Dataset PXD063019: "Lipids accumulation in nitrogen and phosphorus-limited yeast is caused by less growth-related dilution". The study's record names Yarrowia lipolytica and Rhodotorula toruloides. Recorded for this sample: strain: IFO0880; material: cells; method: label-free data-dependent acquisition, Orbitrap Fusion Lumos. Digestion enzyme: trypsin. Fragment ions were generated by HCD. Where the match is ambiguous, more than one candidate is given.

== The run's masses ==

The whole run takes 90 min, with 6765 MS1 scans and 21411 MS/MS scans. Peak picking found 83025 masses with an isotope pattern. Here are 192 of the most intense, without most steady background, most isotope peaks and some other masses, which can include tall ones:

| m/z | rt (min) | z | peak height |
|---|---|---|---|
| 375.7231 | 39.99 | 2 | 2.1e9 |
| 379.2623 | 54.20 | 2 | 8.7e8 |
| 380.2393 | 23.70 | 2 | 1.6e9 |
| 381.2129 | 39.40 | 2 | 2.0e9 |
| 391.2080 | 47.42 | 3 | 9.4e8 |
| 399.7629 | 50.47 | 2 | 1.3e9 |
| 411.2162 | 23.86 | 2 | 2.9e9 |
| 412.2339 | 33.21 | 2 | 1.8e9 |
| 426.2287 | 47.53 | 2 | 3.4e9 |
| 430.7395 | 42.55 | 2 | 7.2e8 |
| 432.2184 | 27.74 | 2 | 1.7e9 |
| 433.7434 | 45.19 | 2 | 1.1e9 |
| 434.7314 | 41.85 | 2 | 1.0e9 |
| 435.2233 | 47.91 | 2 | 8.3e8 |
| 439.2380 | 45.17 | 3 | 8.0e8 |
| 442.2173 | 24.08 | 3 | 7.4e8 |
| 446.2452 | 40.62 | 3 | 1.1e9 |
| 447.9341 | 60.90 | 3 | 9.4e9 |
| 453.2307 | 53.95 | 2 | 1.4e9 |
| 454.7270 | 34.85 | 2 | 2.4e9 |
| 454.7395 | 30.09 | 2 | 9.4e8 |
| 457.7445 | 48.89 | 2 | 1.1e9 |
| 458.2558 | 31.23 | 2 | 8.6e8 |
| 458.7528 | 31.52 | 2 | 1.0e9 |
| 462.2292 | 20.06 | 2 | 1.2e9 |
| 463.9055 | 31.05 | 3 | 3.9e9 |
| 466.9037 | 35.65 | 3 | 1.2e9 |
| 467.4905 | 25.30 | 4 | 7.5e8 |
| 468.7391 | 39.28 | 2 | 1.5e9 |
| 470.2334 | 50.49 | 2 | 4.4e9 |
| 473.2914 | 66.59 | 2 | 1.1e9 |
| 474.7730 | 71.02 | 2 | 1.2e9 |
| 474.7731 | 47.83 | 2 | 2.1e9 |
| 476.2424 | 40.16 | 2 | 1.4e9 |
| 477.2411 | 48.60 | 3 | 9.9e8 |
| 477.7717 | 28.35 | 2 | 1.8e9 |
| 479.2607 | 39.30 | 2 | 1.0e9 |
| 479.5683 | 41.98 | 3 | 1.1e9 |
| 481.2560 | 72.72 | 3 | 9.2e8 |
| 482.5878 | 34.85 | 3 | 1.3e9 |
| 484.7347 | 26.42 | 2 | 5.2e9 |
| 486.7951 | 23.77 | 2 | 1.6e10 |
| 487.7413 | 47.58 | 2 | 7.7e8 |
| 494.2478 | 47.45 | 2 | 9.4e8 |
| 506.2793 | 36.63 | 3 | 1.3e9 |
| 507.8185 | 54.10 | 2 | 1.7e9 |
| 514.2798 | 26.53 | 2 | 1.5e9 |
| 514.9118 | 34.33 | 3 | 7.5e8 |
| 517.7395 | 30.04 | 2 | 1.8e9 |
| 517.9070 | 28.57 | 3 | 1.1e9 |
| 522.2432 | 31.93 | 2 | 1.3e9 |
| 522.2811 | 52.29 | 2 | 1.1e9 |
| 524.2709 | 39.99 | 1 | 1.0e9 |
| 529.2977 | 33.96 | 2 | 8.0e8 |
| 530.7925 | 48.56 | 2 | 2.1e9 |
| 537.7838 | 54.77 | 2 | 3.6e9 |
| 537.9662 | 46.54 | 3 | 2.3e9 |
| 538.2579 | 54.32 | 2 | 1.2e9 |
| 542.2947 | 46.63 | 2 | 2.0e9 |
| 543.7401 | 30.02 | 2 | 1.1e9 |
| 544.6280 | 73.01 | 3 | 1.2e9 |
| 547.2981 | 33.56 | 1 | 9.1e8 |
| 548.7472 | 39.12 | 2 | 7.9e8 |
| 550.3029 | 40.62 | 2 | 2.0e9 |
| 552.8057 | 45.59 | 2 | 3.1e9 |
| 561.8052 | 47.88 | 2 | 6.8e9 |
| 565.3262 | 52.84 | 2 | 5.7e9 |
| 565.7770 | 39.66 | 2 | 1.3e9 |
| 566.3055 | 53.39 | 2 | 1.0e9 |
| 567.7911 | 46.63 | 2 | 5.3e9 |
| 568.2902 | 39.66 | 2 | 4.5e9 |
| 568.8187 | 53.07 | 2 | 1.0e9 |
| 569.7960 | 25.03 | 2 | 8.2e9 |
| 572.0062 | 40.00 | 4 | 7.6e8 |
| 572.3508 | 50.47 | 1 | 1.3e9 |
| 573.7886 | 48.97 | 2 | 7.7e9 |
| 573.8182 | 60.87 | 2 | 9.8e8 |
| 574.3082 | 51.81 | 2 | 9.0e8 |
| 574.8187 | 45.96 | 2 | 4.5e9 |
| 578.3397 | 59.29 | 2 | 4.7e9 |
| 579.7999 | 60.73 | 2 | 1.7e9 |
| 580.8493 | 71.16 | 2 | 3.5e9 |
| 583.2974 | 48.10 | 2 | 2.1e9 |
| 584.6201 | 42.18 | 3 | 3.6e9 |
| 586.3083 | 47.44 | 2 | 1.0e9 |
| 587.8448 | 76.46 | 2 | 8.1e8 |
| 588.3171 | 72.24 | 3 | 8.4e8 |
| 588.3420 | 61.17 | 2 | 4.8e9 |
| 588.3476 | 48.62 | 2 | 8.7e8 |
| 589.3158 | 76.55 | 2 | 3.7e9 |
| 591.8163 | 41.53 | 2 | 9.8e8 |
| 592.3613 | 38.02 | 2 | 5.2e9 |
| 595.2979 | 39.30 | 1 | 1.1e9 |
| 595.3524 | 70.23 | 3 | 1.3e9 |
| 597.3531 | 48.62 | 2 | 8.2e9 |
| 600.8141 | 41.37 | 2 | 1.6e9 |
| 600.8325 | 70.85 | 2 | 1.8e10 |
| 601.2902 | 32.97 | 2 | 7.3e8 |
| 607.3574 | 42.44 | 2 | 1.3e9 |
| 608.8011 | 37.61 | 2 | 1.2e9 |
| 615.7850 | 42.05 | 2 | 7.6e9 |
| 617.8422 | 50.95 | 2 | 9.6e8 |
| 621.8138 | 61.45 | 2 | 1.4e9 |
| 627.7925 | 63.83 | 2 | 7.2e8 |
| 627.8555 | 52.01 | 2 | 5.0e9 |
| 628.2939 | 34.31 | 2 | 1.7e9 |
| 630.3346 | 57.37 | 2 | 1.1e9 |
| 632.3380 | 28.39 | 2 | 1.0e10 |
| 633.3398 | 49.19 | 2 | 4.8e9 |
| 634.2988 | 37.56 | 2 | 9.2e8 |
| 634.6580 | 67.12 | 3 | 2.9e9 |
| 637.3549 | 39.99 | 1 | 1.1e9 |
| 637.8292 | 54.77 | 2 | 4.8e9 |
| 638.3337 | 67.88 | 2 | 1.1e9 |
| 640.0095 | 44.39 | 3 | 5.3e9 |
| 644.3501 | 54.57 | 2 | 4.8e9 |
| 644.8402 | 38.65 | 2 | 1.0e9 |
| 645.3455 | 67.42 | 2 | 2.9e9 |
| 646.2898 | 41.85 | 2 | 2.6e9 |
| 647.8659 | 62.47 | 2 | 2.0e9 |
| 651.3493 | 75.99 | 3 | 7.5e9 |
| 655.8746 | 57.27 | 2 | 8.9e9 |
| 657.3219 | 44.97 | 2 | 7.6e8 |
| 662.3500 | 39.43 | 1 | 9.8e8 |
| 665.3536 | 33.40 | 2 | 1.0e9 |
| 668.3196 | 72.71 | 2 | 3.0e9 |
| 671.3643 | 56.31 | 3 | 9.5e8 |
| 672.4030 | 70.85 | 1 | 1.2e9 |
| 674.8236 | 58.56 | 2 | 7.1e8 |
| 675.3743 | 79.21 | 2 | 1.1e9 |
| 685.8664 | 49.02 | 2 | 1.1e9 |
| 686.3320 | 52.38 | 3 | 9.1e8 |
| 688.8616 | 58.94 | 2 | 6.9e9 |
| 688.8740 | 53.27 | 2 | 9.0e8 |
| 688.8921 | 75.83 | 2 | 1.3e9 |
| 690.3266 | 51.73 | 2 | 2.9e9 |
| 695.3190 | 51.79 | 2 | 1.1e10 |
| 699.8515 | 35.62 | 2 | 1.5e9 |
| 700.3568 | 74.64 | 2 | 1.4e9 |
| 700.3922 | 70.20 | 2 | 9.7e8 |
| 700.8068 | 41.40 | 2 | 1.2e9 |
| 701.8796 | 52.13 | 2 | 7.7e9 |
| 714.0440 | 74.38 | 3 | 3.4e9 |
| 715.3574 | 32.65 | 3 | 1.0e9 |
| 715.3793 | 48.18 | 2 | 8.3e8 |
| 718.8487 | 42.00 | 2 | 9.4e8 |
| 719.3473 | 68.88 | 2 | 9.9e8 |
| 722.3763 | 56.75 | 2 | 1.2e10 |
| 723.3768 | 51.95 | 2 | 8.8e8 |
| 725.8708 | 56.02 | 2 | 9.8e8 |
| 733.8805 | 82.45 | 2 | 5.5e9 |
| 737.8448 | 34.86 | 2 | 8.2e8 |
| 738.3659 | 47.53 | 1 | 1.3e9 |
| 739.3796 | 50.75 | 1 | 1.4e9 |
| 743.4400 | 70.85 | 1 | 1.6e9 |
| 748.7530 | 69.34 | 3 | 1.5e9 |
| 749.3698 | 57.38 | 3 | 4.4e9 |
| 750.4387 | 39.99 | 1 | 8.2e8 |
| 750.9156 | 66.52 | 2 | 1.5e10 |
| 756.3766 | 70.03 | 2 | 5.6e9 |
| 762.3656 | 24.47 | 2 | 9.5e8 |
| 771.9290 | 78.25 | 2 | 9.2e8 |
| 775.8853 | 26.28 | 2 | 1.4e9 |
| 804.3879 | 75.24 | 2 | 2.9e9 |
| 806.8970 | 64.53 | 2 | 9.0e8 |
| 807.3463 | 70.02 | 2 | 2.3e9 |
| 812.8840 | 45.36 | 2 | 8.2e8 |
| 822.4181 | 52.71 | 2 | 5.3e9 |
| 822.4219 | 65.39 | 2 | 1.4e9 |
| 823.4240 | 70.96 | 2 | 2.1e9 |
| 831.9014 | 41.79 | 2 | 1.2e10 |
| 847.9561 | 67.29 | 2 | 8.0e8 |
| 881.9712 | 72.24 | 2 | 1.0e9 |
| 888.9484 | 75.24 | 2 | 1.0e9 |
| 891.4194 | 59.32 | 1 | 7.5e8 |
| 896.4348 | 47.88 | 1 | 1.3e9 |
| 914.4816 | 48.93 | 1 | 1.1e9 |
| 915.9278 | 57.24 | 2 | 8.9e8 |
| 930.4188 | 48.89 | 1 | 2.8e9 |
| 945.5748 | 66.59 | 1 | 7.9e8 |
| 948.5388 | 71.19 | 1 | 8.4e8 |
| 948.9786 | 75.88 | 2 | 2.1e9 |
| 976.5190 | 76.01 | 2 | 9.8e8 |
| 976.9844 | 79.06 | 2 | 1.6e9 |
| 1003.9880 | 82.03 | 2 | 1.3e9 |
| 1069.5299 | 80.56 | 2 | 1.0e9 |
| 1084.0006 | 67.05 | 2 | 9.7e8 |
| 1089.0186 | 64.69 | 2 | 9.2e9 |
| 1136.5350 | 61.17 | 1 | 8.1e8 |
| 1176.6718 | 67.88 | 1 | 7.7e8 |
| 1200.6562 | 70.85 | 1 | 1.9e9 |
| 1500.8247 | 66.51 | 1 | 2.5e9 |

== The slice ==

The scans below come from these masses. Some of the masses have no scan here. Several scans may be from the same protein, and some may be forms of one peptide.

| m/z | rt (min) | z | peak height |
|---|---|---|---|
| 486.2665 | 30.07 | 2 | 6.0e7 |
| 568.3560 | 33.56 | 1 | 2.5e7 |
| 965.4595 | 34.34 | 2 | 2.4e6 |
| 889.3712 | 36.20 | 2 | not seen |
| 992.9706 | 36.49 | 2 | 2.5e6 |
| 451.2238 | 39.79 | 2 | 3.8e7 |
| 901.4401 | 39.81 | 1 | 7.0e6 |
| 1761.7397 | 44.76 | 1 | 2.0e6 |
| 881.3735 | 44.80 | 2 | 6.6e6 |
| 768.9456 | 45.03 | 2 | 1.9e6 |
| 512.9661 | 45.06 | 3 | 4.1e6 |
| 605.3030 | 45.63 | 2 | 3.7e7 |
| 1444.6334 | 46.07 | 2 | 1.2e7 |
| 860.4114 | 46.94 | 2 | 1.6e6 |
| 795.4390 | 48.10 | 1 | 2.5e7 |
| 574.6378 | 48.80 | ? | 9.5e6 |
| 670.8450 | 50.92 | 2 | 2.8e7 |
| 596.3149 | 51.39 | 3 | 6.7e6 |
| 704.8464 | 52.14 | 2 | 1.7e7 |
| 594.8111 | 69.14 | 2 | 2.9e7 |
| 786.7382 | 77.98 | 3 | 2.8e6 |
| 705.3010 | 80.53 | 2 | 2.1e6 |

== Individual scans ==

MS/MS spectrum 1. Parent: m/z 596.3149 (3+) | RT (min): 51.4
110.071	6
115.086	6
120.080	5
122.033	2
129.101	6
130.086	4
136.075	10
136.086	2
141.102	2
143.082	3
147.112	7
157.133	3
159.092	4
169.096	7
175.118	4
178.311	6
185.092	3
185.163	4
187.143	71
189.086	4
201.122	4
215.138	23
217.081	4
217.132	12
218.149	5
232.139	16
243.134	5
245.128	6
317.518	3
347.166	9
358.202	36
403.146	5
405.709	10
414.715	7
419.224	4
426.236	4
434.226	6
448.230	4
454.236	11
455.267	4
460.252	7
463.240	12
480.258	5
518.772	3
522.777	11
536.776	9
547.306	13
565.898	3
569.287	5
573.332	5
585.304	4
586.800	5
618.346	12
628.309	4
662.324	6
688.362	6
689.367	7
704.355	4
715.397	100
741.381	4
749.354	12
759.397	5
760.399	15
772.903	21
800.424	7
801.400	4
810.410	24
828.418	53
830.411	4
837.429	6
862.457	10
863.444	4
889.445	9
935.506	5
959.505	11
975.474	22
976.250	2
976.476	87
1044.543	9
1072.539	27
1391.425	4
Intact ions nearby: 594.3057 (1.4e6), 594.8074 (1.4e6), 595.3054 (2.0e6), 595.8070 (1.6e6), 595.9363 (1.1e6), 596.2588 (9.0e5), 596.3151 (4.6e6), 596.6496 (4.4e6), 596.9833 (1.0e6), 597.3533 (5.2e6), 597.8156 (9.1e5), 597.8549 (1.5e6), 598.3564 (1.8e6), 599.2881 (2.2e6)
Explained peaks: y1 +K at 147.112, y2 +A at 218.149, y4 +SE at 434.226, y5 +L at 547.306, y6 +A at 618.346, y7 +P at 715.397, y7(2+) at 358.202, y8 +F at 862.457, y9 +P at 959.505, y9(2+) at 480.258, y15(2+) at 772.903, y16(2+) +E at 837.429, b2 +LE at 243.134, b7 at 741.381, b8 +S at 828.418, b8(2+) at 414.715, b9(2+) +P at 463.240, b10 +F at 1072.539, b10(2+) at 536.776, b11(2+) +P at 585.304, y1-18 at 129.101, y1-17 at 130.086, y2-17 at 201.122, b8-18 at 810.410, b8-18(2+) at 405.709, b9-18(2+) at 454.236, a2 at 215.138, a8 at 800.424, a10 at 1044.543, PA-28 internal at 141.102, PA internal at 169.096, SP internal at 185.092, ES-28 internal at 189.086, ES internal at 217.081, PF-28 internal at 217.132, PF internal at 245.128, PALSEA internal at 569.287, Imm-F at 120.080
Best match: LESRPASSPFPALSEAK 0.99
Source protein: Phosphodiesterase (FGENESH: predicted gene_18.17, A0A0K3CSJ4)

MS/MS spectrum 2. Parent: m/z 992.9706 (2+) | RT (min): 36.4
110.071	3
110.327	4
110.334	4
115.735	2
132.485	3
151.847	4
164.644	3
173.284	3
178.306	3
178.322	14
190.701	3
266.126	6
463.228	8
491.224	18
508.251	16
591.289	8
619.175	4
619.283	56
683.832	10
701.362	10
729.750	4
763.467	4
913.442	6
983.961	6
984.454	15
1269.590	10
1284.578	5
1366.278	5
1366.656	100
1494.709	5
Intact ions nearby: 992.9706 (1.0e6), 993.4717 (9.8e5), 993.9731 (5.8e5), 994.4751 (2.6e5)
Explained peaks: y7 at 701.362, y9 +PD at 913.442, y13 at 1269.590, y14 +P at 1366.656, y14(2+) at 683.832, y15 +Q at 1494.709, b4 at 491.224, b5 +Q at 619.283, b12 at 1284.578, a4 at 463.228, a5 at 591.289, parent-18(2+) at 983.961, parent-17(2+) at 984.454, HQ internal at 266.126, LEHQ internal at 508.251, Imm-H at 110.071
Best match: [Gln->pyro-Glu]-QLEHQPPASTPDSSPSPAR 0.90
Source protein: Uncharacterized protein (FGENESH: predicted gene_12.259, A0A0K3CMN3)

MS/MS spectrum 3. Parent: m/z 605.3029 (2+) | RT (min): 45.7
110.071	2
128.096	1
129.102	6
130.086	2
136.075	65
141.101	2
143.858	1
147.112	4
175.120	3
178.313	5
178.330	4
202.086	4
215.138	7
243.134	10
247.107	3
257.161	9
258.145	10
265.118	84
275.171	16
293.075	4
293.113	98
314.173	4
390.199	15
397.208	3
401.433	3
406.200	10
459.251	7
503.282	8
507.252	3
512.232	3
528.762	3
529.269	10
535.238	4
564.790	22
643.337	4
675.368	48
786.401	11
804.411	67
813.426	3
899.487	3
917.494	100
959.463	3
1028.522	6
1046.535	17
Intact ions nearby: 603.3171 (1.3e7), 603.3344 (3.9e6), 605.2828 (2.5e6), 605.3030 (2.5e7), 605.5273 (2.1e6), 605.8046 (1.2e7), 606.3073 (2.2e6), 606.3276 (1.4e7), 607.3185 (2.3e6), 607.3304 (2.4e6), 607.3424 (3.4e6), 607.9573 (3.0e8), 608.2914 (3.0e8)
Explained peaks: y1 +K at 147.112, y2 +Q at 275.171, y3 +D at 390.199, y4 +L at 503.282, y6 +AT at 675.368, y7 +E at 804.411, y8 +I at 917.494, y8(2+) at 459.251, y9 +E at 1046.535, b2 +YE at 293.113, b3 +I at 406.200, b4 +E at 535.238, y1-18 at 129.102, y1-17 at 130.086, y2-18 at 257.161, y2-17 at 258.145, y7-18 at 786.401, y8-18 at 899.487, y9-18 at 1028.522, a2 at 265.118, TL internal at 215.138, EI internal at 243.134, IEA internal at 314.173, Imm-Y at 136.075
Best match: YEIEATLDQK 0.99
Source protein: THO complex subunit 1 transcription elongation factor-domain containing protein (FGENESH: predicted gene_10.96, A0A0K3CKD5)

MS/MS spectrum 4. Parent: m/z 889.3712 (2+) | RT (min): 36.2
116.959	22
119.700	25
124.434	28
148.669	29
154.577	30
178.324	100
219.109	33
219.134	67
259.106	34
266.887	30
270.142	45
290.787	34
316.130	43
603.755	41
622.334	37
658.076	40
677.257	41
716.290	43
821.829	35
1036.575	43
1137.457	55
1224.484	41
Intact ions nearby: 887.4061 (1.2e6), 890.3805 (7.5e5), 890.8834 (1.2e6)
Explained peaks: y2 +TV at 219.134, b11 at 1137.457, b12 +S at 1224.484, b2-17 at 259.106, b3-17 at 316.130, b8-17 at 716.290
Best match: QFGAGGNTQM[Oxidation]ESM[Oxidation]TSTV 0.60
Source protein: Pyruvate dehydrogenase E1 component subunit alpha (RHTO0S_18e00540g, A0A061BKJ2), if the peptide is right

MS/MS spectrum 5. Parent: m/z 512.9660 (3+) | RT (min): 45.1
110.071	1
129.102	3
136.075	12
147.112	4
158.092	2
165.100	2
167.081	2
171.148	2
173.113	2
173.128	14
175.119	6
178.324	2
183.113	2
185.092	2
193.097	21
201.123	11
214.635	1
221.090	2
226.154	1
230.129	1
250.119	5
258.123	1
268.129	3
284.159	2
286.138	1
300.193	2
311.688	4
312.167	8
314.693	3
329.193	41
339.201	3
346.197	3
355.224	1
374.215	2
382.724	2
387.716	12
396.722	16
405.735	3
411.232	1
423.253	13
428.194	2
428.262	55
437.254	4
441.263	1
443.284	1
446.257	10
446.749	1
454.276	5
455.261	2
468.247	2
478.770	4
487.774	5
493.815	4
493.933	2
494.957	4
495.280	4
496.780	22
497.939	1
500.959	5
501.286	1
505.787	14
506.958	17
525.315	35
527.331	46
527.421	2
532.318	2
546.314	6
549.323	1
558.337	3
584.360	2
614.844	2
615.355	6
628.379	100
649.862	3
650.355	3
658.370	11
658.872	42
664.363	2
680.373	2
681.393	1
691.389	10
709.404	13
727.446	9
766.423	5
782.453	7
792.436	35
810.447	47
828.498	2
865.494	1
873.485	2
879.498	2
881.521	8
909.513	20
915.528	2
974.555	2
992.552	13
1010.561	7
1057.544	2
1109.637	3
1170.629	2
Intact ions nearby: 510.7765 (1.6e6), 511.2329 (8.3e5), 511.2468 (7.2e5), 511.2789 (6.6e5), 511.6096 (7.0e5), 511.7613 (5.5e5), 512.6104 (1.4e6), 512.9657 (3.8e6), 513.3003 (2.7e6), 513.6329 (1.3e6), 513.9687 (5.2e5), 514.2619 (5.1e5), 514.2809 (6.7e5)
Explained peaks: y1 +R at 175.119, y3 +PG at 329.193, y3(2+) at 165.100, y4 +V at 428.262, y4(2+) at 214.635, y5 +V at 527.331, y6 +T at 628.379, y6(2+) at 314.693, y7 +V at 727.446, y8 +T at 828.498, y9 +S at 915.528, b4 at 454.276, b5 +A at 525.315, b6(2+) +P at 311.688, b7 +S at 709.404, b8 +T at 810.447, b9 +V at 909.513, b9(2+) at 455.261, b10 +T at 1010.561, b10(2+) at 505.787, b11 +V at 1109.637, y1-17 at 158.092, y3-17 at 312.167, y4-17 at 411.232, y7-18(2+) at 355.224, b4-17 at 437.254, b7-18 at 691.389, b7-18(2+) at 346.197, b8-18 at 792.436, b8-18(2+) at 396.722, b9-18(2+) at 446.257, b9-17(2+) at 446.749, b10-18 at 992.552, b10-18(2+) at 496.780, b11-18(2+) at 546.314, a8 at 782.453, a9 at 881.521, parent-18(3+) at 506.958, PS-18 internal at 167.081, SI-28 internal at 173.128, SI-18 internal at 183.113, PS internal at 185.092, SI internal at 201.123, PST-18 internal at 268.129, PST internal at 286.138, VTV internal at 300.193
Best match: RPSIAPSTVTVVPGR 0.99
Source protein: Phosphodiesterase (FGENESH: predicted gene_18.17, A0A0K3CSJ4)

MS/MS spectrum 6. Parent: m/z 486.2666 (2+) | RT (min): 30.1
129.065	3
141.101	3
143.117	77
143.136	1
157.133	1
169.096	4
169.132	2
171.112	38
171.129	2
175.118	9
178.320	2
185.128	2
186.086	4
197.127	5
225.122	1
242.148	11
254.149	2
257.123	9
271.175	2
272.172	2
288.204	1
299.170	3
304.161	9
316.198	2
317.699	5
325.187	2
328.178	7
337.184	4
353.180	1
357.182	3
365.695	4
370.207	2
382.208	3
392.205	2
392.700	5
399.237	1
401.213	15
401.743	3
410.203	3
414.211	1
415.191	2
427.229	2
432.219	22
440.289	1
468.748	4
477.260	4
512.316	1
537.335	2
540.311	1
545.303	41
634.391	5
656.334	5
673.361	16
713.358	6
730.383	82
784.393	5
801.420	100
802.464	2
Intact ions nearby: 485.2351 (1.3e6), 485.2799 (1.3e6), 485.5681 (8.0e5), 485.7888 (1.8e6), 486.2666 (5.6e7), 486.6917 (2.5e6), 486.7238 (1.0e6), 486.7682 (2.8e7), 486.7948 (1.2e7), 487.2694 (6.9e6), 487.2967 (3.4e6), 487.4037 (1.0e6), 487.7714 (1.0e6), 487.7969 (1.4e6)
Explained peaks: y1 +R at 175.118, y2 +E at 304.161, y3 +Q at 432.219, y4 +L at 545.303, y5 +Q at 673.361, y5(2+) at 337.184, y6 +G at 730.383, y6(2+) at 365.695, y7 +A at 801.420, y7(2+) at 401.213, b2 +GL at 171.112, b3 +A at 242.148, b4 +G at 299.170, b5 +Q at 427.229, b6 +L at 540.311, y3-18 at 414.211, y3-17 at 415.191, y5-17 at 656.334, y5-18(2+) at 328.178, y6-17 at 713.358, y6-17(2+) at 357.182, y7-17 at 784.393, y7-18(2+) at 392.205, y7-17(2+) at 392.700, b5-17 at 410.203, a2 at 143.117, a4 at 271.175, a5 at 399.237, a6 at 512.316, parent-18(2+) at 477.260, AG internal at 129.065, LA-28 internal at 157.133, LA internal at 185.128, GQ internal at 186.086, AGQ internal at 257.123, QLQ internal at 370.207
Best match: GLAGQLQER 0.99
Source protein: THO complex subunit 1 transcription elongation factor-domain containing protein (FGENESH: predicted gene_10.96, A0A0K3CKD5)

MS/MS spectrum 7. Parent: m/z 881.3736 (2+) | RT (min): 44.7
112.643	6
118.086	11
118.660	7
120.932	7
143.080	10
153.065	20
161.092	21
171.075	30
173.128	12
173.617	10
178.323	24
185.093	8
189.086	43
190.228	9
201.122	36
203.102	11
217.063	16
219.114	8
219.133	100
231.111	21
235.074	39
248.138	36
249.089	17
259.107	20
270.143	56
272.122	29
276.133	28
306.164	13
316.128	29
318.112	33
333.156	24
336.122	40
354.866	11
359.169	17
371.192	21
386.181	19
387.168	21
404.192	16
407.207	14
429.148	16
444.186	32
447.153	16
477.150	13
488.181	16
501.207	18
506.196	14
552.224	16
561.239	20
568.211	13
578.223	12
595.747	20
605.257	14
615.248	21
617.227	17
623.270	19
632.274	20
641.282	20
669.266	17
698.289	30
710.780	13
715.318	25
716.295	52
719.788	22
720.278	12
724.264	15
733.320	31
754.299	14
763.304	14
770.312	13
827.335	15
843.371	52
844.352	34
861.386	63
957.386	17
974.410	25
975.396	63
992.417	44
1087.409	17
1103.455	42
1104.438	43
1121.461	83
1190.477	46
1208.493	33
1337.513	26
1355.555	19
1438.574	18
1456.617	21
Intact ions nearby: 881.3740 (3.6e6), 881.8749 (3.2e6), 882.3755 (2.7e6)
Explained peaks: y1 +V at 118.086, y2 +T at 219.133, y3 +S at 306.164, y4 +T at 407.207, y6 +SM[Oxidation] at 641.282, y7 +E at 770.312, b2 +QF at 276.133, b3 +G at 333.156, b4 +A at 404.192, b7 +GGN at 632.274, b8 +T at 733.320, b9 +Q at 861.386, b10 +M at 992.417, b11 +E at 1121.461, b12 +S at 1208.493, y2-18 at 201.122, y6-18 at 623.270, b2-17 at 259.107, b3-17 at 316.128, b4-18 at 386.181, b4-17 at 387.168, b5-17 at 444.186, b6-17 at 501.207, b7-17 at 615.248, b8-18 at 715.318, b8-17 at 716.295, b9-18 at 843.371, b9-17 at 844.352, b10-18 at 974.410, b10-17 at 975.396, b11-18 at 1103.455, b11-17 at 1104.438, b12-18 at 1190.477, b13-18 at 1337.513, b14-18 at 1438.574, a2 at 248.138, TS-28 internal at 161.092, TS-18 internal at 171.075, TS internal at 189.086, SM[Oxidation]-18 internal at 217.063, SM[Oxidation] internal at 235.074, M[Oxidation]T internal at 249.089, SM[Oxidation]T-18 internal at 318.112, SM[Oxidation]T internal at 336.122
Best match: QFGAGGNTQMESM[Oxidation]TSTV 0.99
Source protein: Pyruvate dehydrogenase E1 component subunit alpha (RHTO0S_18e00540g, A0A061BKJ2)

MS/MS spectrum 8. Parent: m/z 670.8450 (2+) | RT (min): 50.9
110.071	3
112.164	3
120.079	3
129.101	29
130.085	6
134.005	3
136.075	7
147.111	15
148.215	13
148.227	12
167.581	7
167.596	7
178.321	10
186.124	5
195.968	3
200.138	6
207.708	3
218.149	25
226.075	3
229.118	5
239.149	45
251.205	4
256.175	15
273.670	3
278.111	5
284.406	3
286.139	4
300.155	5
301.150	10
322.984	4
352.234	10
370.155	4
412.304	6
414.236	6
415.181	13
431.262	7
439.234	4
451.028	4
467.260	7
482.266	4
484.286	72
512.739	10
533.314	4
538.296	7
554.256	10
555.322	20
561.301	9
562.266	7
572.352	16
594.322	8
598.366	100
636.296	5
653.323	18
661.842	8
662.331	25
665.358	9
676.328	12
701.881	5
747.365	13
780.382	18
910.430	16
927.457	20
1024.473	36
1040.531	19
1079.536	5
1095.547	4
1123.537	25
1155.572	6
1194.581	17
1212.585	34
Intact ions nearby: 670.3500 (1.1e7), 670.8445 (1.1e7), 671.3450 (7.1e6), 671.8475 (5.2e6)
Explained peaks: y1 +K at 147.111, y2 +A at 218.149, y4 +NV at 431.262, y5 +Y at 594.322, y6 +A at 665.358, y7 +D at 780.382, y8 +F at 927.457, y9 +L at 1040.531, y10 +D at 1155.572, y11 +G at 1212.585, b2 +KG at 186.124, b3 +D at 301.150, b4 +L at 414.236, b5 +F at 561.301, b6 +D at 676.328, b7 +A at 747.365, b8 +Y at 910.430, b9 +N at 1024.473, b9(2+) at 512.739, b10 +V at 1123.537, b10(2+) at 562.266, b11 +A at 1194.581, y1-18 at 129.101, y1-17 at 130.085, y2-18 at 200.138, a10 at 1095.547, parent-18(2+) at 661.842, parent-17(2+) at 662.331, DL internal at 229.118, YN internal at 278.111, GDL internal at 286.139, Imm-F at 120.079, Imm-Y at 136.075
Best match: KGDLFDAYNVAK 0.99
Source protein: BY PROTMAP: gi|472586535|gb|EMS24054.1| PWWP domain contaning protein [Rhodosporidium toruloides NP11] gi|647397938|emb|CDR41385.1| RHTO0S06e01376g1_1 [Rhodosporidium toruloides] (FGENESH: predicted gene_2.57, A0A0K3C8S0)

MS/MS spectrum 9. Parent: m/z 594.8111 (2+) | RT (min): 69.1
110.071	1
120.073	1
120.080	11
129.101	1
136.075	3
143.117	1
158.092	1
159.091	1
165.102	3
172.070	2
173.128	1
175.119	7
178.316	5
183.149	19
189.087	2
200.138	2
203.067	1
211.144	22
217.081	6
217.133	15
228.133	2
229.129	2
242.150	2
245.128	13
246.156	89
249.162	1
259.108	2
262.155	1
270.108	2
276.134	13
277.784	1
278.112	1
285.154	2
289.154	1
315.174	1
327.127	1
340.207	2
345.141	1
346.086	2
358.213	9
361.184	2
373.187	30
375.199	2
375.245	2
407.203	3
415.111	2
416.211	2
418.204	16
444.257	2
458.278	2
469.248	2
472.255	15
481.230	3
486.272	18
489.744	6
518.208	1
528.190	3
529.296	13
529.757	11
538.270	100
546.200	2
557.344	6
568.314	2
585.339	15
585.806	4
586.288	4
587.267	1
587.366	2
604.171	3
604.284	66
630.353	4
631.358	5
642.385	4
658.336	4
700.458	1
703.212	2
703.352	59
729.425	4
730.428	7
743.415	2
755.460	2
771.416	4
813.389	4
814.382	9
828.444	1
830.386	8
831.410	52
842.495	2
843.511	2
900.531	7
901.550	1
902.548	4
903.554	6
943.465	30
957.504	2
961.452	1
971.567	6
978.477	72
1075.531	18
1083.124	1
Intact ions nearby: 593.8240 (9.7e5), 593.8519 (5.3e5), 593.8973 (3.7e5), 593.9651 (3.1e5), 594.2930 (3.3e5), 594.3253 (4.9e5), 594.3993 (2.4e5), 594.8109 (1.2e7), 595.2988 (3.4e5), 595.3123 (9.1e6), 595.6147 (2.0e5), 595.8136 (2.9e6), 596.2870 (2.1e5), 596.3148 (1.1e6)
Explained peaks: y1 +R at 175.119, y2 +A at 246.156, y3 +D at 361.184, y4 +G at 418.204, y5 +W at 604.284, y6 +V at 703.352, y7 +Q at 831.410, y7(2+) at 416.211, y8 +F at 978.477, y8(2+) at 489.744, y9 +P at 1075.531, y9(2+) at 538.270, b2 +LP at 211.144, b3 +F at 358.213, b4 +Q at 486.272, b5 +V at 585.339, b6 +W at 771.416, b7 +G at 828.444, b8 +D at 943.465, y1-17 at 158.092, y2-17 at 229.129, y7-17 at 814.382, y7-18(2+) at 407.203, y8-17 at 961.452, y8-17(2+) at 481.230, y9-17(2+) at 529.757, b4-17 at 469.248, b5-17 at 568.314, a2 at 183.149, a4 at 458.278, a5 at 557.344, parent-18(2+) at 585.806, QV-28 internal at 200.138, PF-28 internal at 217.133, QV internal at 228.133, PF internal at 245.128, FQ internal at 276.134, PFQ internal at 373.187, PFQV internal at 472.255, PFQVW internal at 658.336, Imm-F at 120.080, Imm-W at 159.091
Best match: LPFQVWGDAR 0.99
Source protein: RHTO0S19e00276g1_1 (RHTO0S_19e00276g, A0A061BNI5)

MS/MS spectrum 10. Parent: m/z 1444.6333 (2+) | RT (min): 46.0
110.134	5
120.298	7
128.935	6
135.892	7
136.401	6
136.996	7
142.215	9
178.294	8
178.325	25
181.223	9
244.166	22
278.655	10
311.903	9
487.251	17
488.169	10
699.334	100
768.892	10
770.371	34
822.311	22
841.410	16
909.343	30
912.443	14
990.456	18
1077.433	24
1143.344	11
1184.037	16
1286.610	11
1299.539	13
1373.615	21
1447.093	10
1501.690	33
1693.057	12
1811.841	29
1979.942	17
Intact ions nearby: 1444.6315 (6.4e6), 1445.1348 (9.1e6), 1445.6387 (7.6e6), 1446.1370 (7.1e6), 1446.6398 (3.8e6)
Explained peaks: y2 +PK at 244.166, y5 +GDA at 487.251, y7 +PN[Deamidated] at 699.334, y8 +A at 770.371, y9 +A at 841.410, y10 +A at 912.443, y15 at 1373.615, y17 +GA at 1501.690, y21 at 1811.841, y23 +PA at 1979.942, y23(2+) at 990.456, y27(2+) at 1184.037, b8 at 822.311, b9 +S at 909.343, b11 +PA at 1077.433, b14-17 at 1299.539
Best match: MFDGAGNESPAPAAAGASTSGEAAAPN[Deamidated]GDAPK 0.90
Source protein: BY PROTMAP: gi|472586535|gb|EMS24054.1| PWWP domain contaning protein [Rhodosporidium toruloides NP11] gi|647397938|emb|CDR41385.1| RHTO0S06e01376g1_1 [Rhodosporidium toruloides] (FGENESH: predicted gene_2.57, A0A0K3C8S0)

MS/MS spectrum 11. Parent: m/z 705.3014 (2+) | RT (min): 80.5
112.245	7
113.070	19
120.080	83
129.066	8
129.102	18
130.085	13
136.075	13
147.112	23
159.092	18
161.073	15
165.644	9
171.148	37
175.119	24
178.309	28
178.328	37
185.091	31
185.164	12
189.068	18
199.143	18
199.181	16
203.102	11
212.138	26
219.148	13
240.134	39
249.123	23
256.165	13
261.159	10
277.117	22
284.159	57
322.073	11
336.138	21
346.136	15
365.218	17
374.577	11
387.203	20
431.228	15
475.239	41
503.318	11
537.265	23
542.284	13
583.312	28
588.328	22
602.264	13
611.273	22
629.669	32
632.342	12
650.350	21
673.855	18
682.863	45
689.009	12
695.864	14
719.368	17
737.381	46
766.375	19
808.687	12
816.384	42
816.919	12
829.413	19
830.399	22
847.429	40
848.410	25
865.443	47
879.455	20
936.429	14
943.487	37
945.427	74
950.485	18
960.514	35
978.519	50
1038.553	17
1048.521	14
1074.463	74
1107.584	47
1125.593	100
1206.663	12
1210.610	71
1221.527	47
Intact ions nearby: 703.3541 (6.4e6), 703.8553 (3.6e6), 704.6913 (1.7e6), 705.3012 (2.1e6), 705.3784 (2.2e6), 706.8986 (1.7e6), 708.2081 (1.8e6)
Explained peaks: y1 +R at 175.119, y4 +GGW at 475.239, y5 +L at 588.328, y6 +C[Nethylmaleimide] at 816.384, y7 +E at 945.427, y8 +E at 1074.463, y9 +F at 1221.527, y9(2+) at 611.273, b2 +GM at 189.068, b3 +F at 336.138, y9-18(2+) at 602.264, a2 at 161.073, Imm-F at 120.080, Imm-W at 159.092
Best match: GMFEEC[Nethylmaleimide]LGGWR 0.99
Source protein: BY PROTMAP: gi|472584522|gb|EMS22108.1| thiamin pyrophosphokinase-related protein [Rhodosporidium toruloides NP11] gi|647399371|emb|CDR43997.1| RHTO0S08e09120g1_1 [Rhodosporidium toruloides] (FGENESH: predicted gene_5.620, A0A0K3CBT5)

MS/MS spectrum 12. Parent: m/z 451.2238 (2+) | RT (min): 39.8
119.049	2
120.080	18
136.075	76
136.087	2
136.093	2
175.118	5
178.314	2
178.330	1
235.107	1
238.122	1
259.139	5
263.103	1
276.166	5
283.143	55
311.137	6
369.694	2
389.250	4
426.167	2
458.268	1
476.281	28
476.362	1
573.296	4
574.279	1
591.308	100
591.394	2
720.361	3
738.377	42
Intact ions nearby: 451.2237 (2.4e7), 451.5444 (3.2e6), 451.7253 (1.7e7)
Explained peaks: y1 +R at 175.118, y2 +T at 276.166, y3 +I at 389.250, y4 +S at 476.281, y5 +D at 591.308, y6 +F at 738.377, y6(2+) at 369.694, b2 +YF at 311.137, b3 +D at 426.167, y2-17 at 259.139, y4-18 at 458.268, y5-18 at 573.296, y5-17 at 574.279, y6-18 at 720.361, a2 at 283.143, FD-28 internal at 235.107, FD internal at 263.103, Imm-F at 120.080, Imm-Y at 136.075
Best match: YFDSITR 0.99
Source protein: RHTO0S06e10704g1_1 (RHTO0S_06e10704g, A0A061B3D4)

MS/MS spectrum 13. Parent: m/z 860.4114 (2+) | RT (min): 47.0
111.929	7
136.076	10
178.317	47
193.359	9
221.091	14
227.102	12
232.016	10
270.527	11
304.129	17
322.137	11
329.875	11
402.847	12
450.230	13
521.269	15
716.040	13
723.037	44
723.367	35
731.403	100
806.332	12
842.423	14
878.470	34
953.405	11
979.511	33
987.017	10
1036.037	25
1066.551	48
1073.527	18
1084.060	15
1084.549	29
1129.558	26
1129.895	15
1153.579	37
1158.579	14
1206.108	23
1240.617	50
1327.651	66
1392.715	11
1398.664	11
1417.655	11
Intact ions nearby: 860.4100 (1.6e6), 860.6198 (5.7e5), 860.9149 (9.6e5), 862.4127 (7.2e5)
Explained peaks: y4 at 450.230, y5 +A at 521.269, y7 +PI at 731.403, y8 +F at 878.470, y9 +T at 979.511, y10 +S at 1066.551, y11 +S at 1153.579, y12 +S at 1240.617, y13 +S at 1327.651, y14 +A at 1398.664, b2 +YG at 221.091, b3 +T at 322.137, b3-18 at 304.129, Imm-Y at 136.076
Best match: YGTASSSSTFPIASTSR 0.99
Source protein: Uncharacterized protein (FGENESH: predicted gene_12.259, A0A0K3CMN3)

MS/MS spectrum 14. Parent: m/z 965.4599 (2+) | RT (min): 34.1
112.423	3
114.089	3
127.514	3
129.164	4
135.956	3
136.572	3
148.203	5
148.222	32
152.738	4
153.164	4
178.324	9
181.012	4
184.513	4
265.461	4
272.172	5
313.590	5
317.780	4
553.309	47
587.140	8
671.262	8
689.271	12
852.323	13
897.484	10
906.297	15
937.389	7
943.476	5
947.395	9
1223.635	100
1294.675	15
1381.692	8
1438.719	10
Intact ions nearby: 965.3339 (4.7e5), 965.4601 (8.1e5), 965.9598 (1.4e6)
Explained peaks: y2 +PR at 272.172, y5 +PPS at 553.309, y9 at 897.484, y13 at 1223.635, y14 +A at 1294.675, y15 +S at 1381.692, y16 +G at 1438.719, b8-18 at 689.271
Best match: TSESSGSAPASASGSLPPSPR 0.90
Source protein: Phosphodiesterase (FGENESH: predicted gene_18.17, A0A0K3CSJ4)

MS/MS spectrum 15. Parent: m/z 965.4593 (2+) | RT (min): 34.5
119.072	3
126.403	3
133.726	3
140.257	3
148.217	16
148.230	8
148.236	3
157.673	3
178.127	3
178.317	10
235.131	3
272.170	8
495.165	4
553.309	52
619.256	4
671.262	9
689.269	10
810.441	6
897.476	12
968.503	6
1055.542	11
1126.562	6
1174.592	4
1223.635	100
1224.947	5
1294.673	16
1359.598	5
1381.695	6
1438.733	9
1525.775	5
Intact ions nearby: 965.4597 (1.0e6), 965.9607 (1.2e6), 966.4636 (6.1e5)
The same precursor as scan 14 and at about the same time. Shared peaks include that scan's y2, y5, y9, y13, y14, y15 and y16.
Explained peaks: y2 +PR at 272.170, y5 +PPS at 553.309, y8 +GSL at 810.441, y9 +S at 897.476, y10 +A at 968.503, y11 +S at 1055.542, y13 +PA at 1223.635, y14 +A at 1294.673, y15 +S at 1381.695, y16 +G at 1438.733, y17 +S at 1525.775, b8-18 at 689.269, b16-18 at 1359.598
Best match: TSESSGSAPASASGSLPPSPR 0.99
Source protein: Phosphodiesterase (FGENESH: predicted gene_18.17, A0A0K3CSJ4)

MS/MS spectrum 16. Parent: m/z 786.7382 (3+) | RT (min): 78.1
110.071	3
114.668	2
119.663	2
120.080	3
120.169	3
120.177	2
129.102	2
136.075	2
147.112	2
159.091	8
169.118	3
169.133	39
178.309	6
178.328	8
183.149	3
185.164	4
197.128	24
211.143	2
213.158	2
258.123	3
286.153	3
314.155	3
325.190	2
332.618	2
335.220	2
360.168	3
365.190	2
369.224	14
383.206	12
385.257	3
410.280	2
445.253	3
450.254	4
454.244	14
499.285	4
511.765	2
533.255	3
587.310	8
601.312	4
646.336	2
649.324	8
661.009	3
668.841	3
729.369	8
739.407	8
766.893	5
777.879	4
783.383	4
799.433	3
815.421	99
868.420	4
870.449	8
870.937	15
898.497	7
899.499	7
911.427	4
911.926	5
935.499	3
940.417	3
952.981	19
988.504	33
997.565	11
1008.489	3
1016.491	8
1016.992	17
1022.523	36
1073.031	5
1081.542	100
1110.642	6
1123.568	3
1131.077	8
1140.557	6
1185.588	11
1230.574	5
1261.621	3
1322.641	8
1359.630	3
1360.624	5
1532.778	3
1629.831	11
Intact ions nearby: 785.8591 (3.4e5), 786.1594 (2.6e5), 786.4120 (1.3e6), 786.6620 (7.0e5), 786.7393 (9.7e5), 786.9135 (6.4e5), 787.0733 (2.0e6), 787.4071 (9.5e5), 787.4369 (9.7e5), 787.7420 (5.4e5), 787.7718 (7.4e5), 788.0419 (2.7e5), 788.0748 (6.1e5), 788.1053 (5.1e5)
Explained peaks: y3 +PPR at 369.224, y6 +QIE at 739.407, y9 +PAD at 1022.523, y9(2+) at 511.765, y10 +Y at 1185.588, y11 +H at 1322.641, y13 +PI at 1532.778, y13(2+) at 766.893, y14 +P at 1629.831, y14(2+) at 815.421, y16(2+) +FQ at 952.981, y17(2+) +A at 988.504, y18(2+) +W at 1081.542, y19(2+) +V at 1131.077, b2 +PV at 197.128, b3 +W at 383.206, b4 +A at 454.244, b5 +F at 601.312, b6 +Q at 729.369, b10(2+) at 587.310, b11(2+) +Y at 668.841, y15-18(2+) at 870.449, y15-17(2+) at 870.937, y18-17(2+) at 1073.031, a2 at 169.133, PI-28 internal at 183.149, PI internal at 211.143, WA internal at 258.123, VW internal at 286.153, PPIH internal at 445.253, Imm-H at 110.071, Imm-F at 120.080, Imm-Y at 136.075, Imm-W at 159.091
Best match: PVWAFQPPIHYPADQIEPPR 0.99
Source protein: BY PROTMAP: gi|472584522|gb|EMS22108.1| thiamin pyrophosphokinase-related protein [Rhodosporidium toruloides NP11] gi|647399371|emb|CDR43997.1| RHTO0S08e09120g1_1 [Rhodosporidium toruloides] (FGENESH: predicted gene_5.620, A0A0K3CBT5)

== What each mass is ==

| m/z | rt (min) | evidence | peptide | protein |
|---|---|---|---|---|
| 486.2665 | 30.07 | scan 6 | GLAGQLQER | THO complex subunit 1 transcription elongation factor-domain containing protein (A0A0K3CKD5) |
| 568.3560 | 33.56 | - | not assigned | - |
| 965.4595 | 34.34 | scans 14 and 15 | TSESSGSAPASASGSLPPSPR | Phosphodiesterase (A0A0K3CSJ4) |
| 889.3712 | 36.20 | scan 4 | QFGAGGNTQM[Oxidation]ESM[Oxidation]TSTV (uncertain) | Pyruvate dehydrogenase E1 component subunit alpha (A0A061BKJ2), if the peptide is right |
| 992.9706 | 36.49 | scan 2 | [Gln->pyro-Glu]-QLEHQPPASTPDSSPSPAR | Uncharacterized protein (A0A0K3CMN3) |
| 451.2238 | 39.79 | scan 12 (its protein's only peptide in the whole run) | YFDSITR | RHTO0S06e10704g1_1 (A0A061B3D4) (rests on one peptide) |
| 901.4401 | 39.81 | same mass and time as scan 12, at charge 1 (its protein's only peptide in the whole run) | YFDSITR | RHTO0S06e10704g1_1 (A0A061B3D4) (rests on one peptide) |
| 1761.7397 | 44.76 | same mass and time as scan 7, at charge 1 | QFGAGGNTQMESM[Oxidation]TSTV | Pyruvate dehydrogenase E1 component subunit alpha (A0A061BKJ2) |
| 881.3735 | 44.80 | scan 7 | QFGAGGNTQMESM[Oxidation]TSTV | Pyruvate dehydrogenase E1 component subunit alpha (A0A061BKJ2) |
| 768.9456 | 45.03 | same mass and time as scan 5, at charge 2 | RPSIAPSTVTVVPGR | Phosphodiesterase (A0A0K3CSJ4) |
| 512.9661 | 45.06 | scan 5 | RPSIAPSTVTVVPGR | Phosphodiesterase (A0A0K3CSJ4) |
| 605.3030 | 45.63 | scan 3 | YEIEATLDQK | THO complex subunit 1 transcription elongation factor-domain containing protein (A0A0K3CKD5) |
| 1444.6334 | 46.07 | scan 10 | MFDGAGNESPAPAAAGASTSGEAAAPN[Deamidated]GDAPK | BY PROTMAP: gi|472586535|gb|EMS24054.1| PWWP domain contaning protein [Rhodosporidium toruloides NP11] gi|647397938|emb|CDR41385.1| RHTO0S06e01376g1_1 [Rhodosporidium toruloides] (A0A0K3C8S0) |
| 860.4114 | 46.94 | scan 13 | YGTASSSSTFPIASTSR | Uncharacterized protein (A0A0K3CMN3) |
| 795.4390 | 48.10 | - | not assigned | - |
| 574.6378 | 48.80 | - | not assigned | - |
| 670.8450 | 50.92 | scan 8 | KGDLFDAYNVAK | BY PROTMAP: gi|472586535|gb|EMS24054.1| PWWP domain contaning protein [Rhodosporidium toruloides NP11] gi|647397938|emb|CDR41385.1| RHTO0S06e01376g1_1 [Rhodosporidium toruloides] (A0A0K3C8S0) |
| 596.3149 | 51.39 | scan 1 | LESRPASSPFPALSEAK | Phosphodiesterase (A0A0K3CSJ4) |
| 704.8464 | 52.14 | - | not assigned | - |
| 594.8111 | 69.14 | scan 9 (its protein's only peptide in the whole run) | LPFQVWGDAR | RHTO0S19e00276g1_1 (A0A061BNI5) (rests on one peptide) |
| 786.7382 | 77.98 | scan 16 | PVWAFQPPIHYPADQIEPPR | BY PROTMAP: gi|472584522|gb|EMS22108.1| thiamin pyrophosphokinase-related protein [Rhodosporidium toruloides NP11] gi|647399371|emb|CDR43997.1| RHTO0S08e09120g1_1 [Rhodosporidium toruloides] (A0A0K3CBT5) |
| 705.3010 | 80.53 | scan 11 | GMFEEC[Nethylmaleimide]LGGWR | BY PROTMAP: gi|472584522|gb|EMS22108.1| thiamin pyrophosphokinase-related protein [Rhodosporidium toruloides NP11] gi|647399371|emb|CDR43997.1| RHTO0S08e09120g1_1 [Rhodosporidium toruloides] (A0A0K3CBT5) |

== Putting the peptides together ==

- Scans 1, 5, 14 and 15: 3 peptides of Phosphodiesterase (FGENESH: predicted gene_18.17, A0A0K3CSJ4). These scans cover residues 100-114, 346-362 and 743-763 of its 983 residues.
- Scans 2 and 13: 2 peptides of Uncharacterized protein (FGENESH: predicted gene_12.259, A0A0K3CMN3). These scans cover residues 21-37 and 353-371 of its 769 residues.
- Scans 3 and 6: 2 peptides of THO complex subunit 1 transcription elongation factor-domain containing protein (FGENESH: predicted gene_10.96, A0A0K3CKD5). These scans cover residues 19-27 and 556-565 of its 727 residues.
- Scans 8 and 10: 2 peptides of BY PROTMAP: gi|472586535|gb|EMS24054.1| PWWP domain contaning protein [Rhodosporidium toruloides NP11] gi|647397938|emb|CDR41385.1| RHTO0S06e01376g1_1 [Rhodosporidium toruloides] (FGENESH: predicted gene_2.57, A0A0K3C8S0). These scans cover residues 98-109 and 283-314 of its 384 residues.
- Scans 11 and 16: 2 peptides of BY PROTMAP: gi|472584522|gb|EMS22108.1| thiamin pyrophosphokinase-related protein [Rhodosporidium toruloides NP11] gi|647399371|emb|CDR43997.1| RHTO0S08e09120g1_1 [Rhodosporidium toruloides] (FGENESH: predicted gene_5.620, A0A0K3CBT5). These scans cover residues 211-230 and 317-327 of its 569 residues.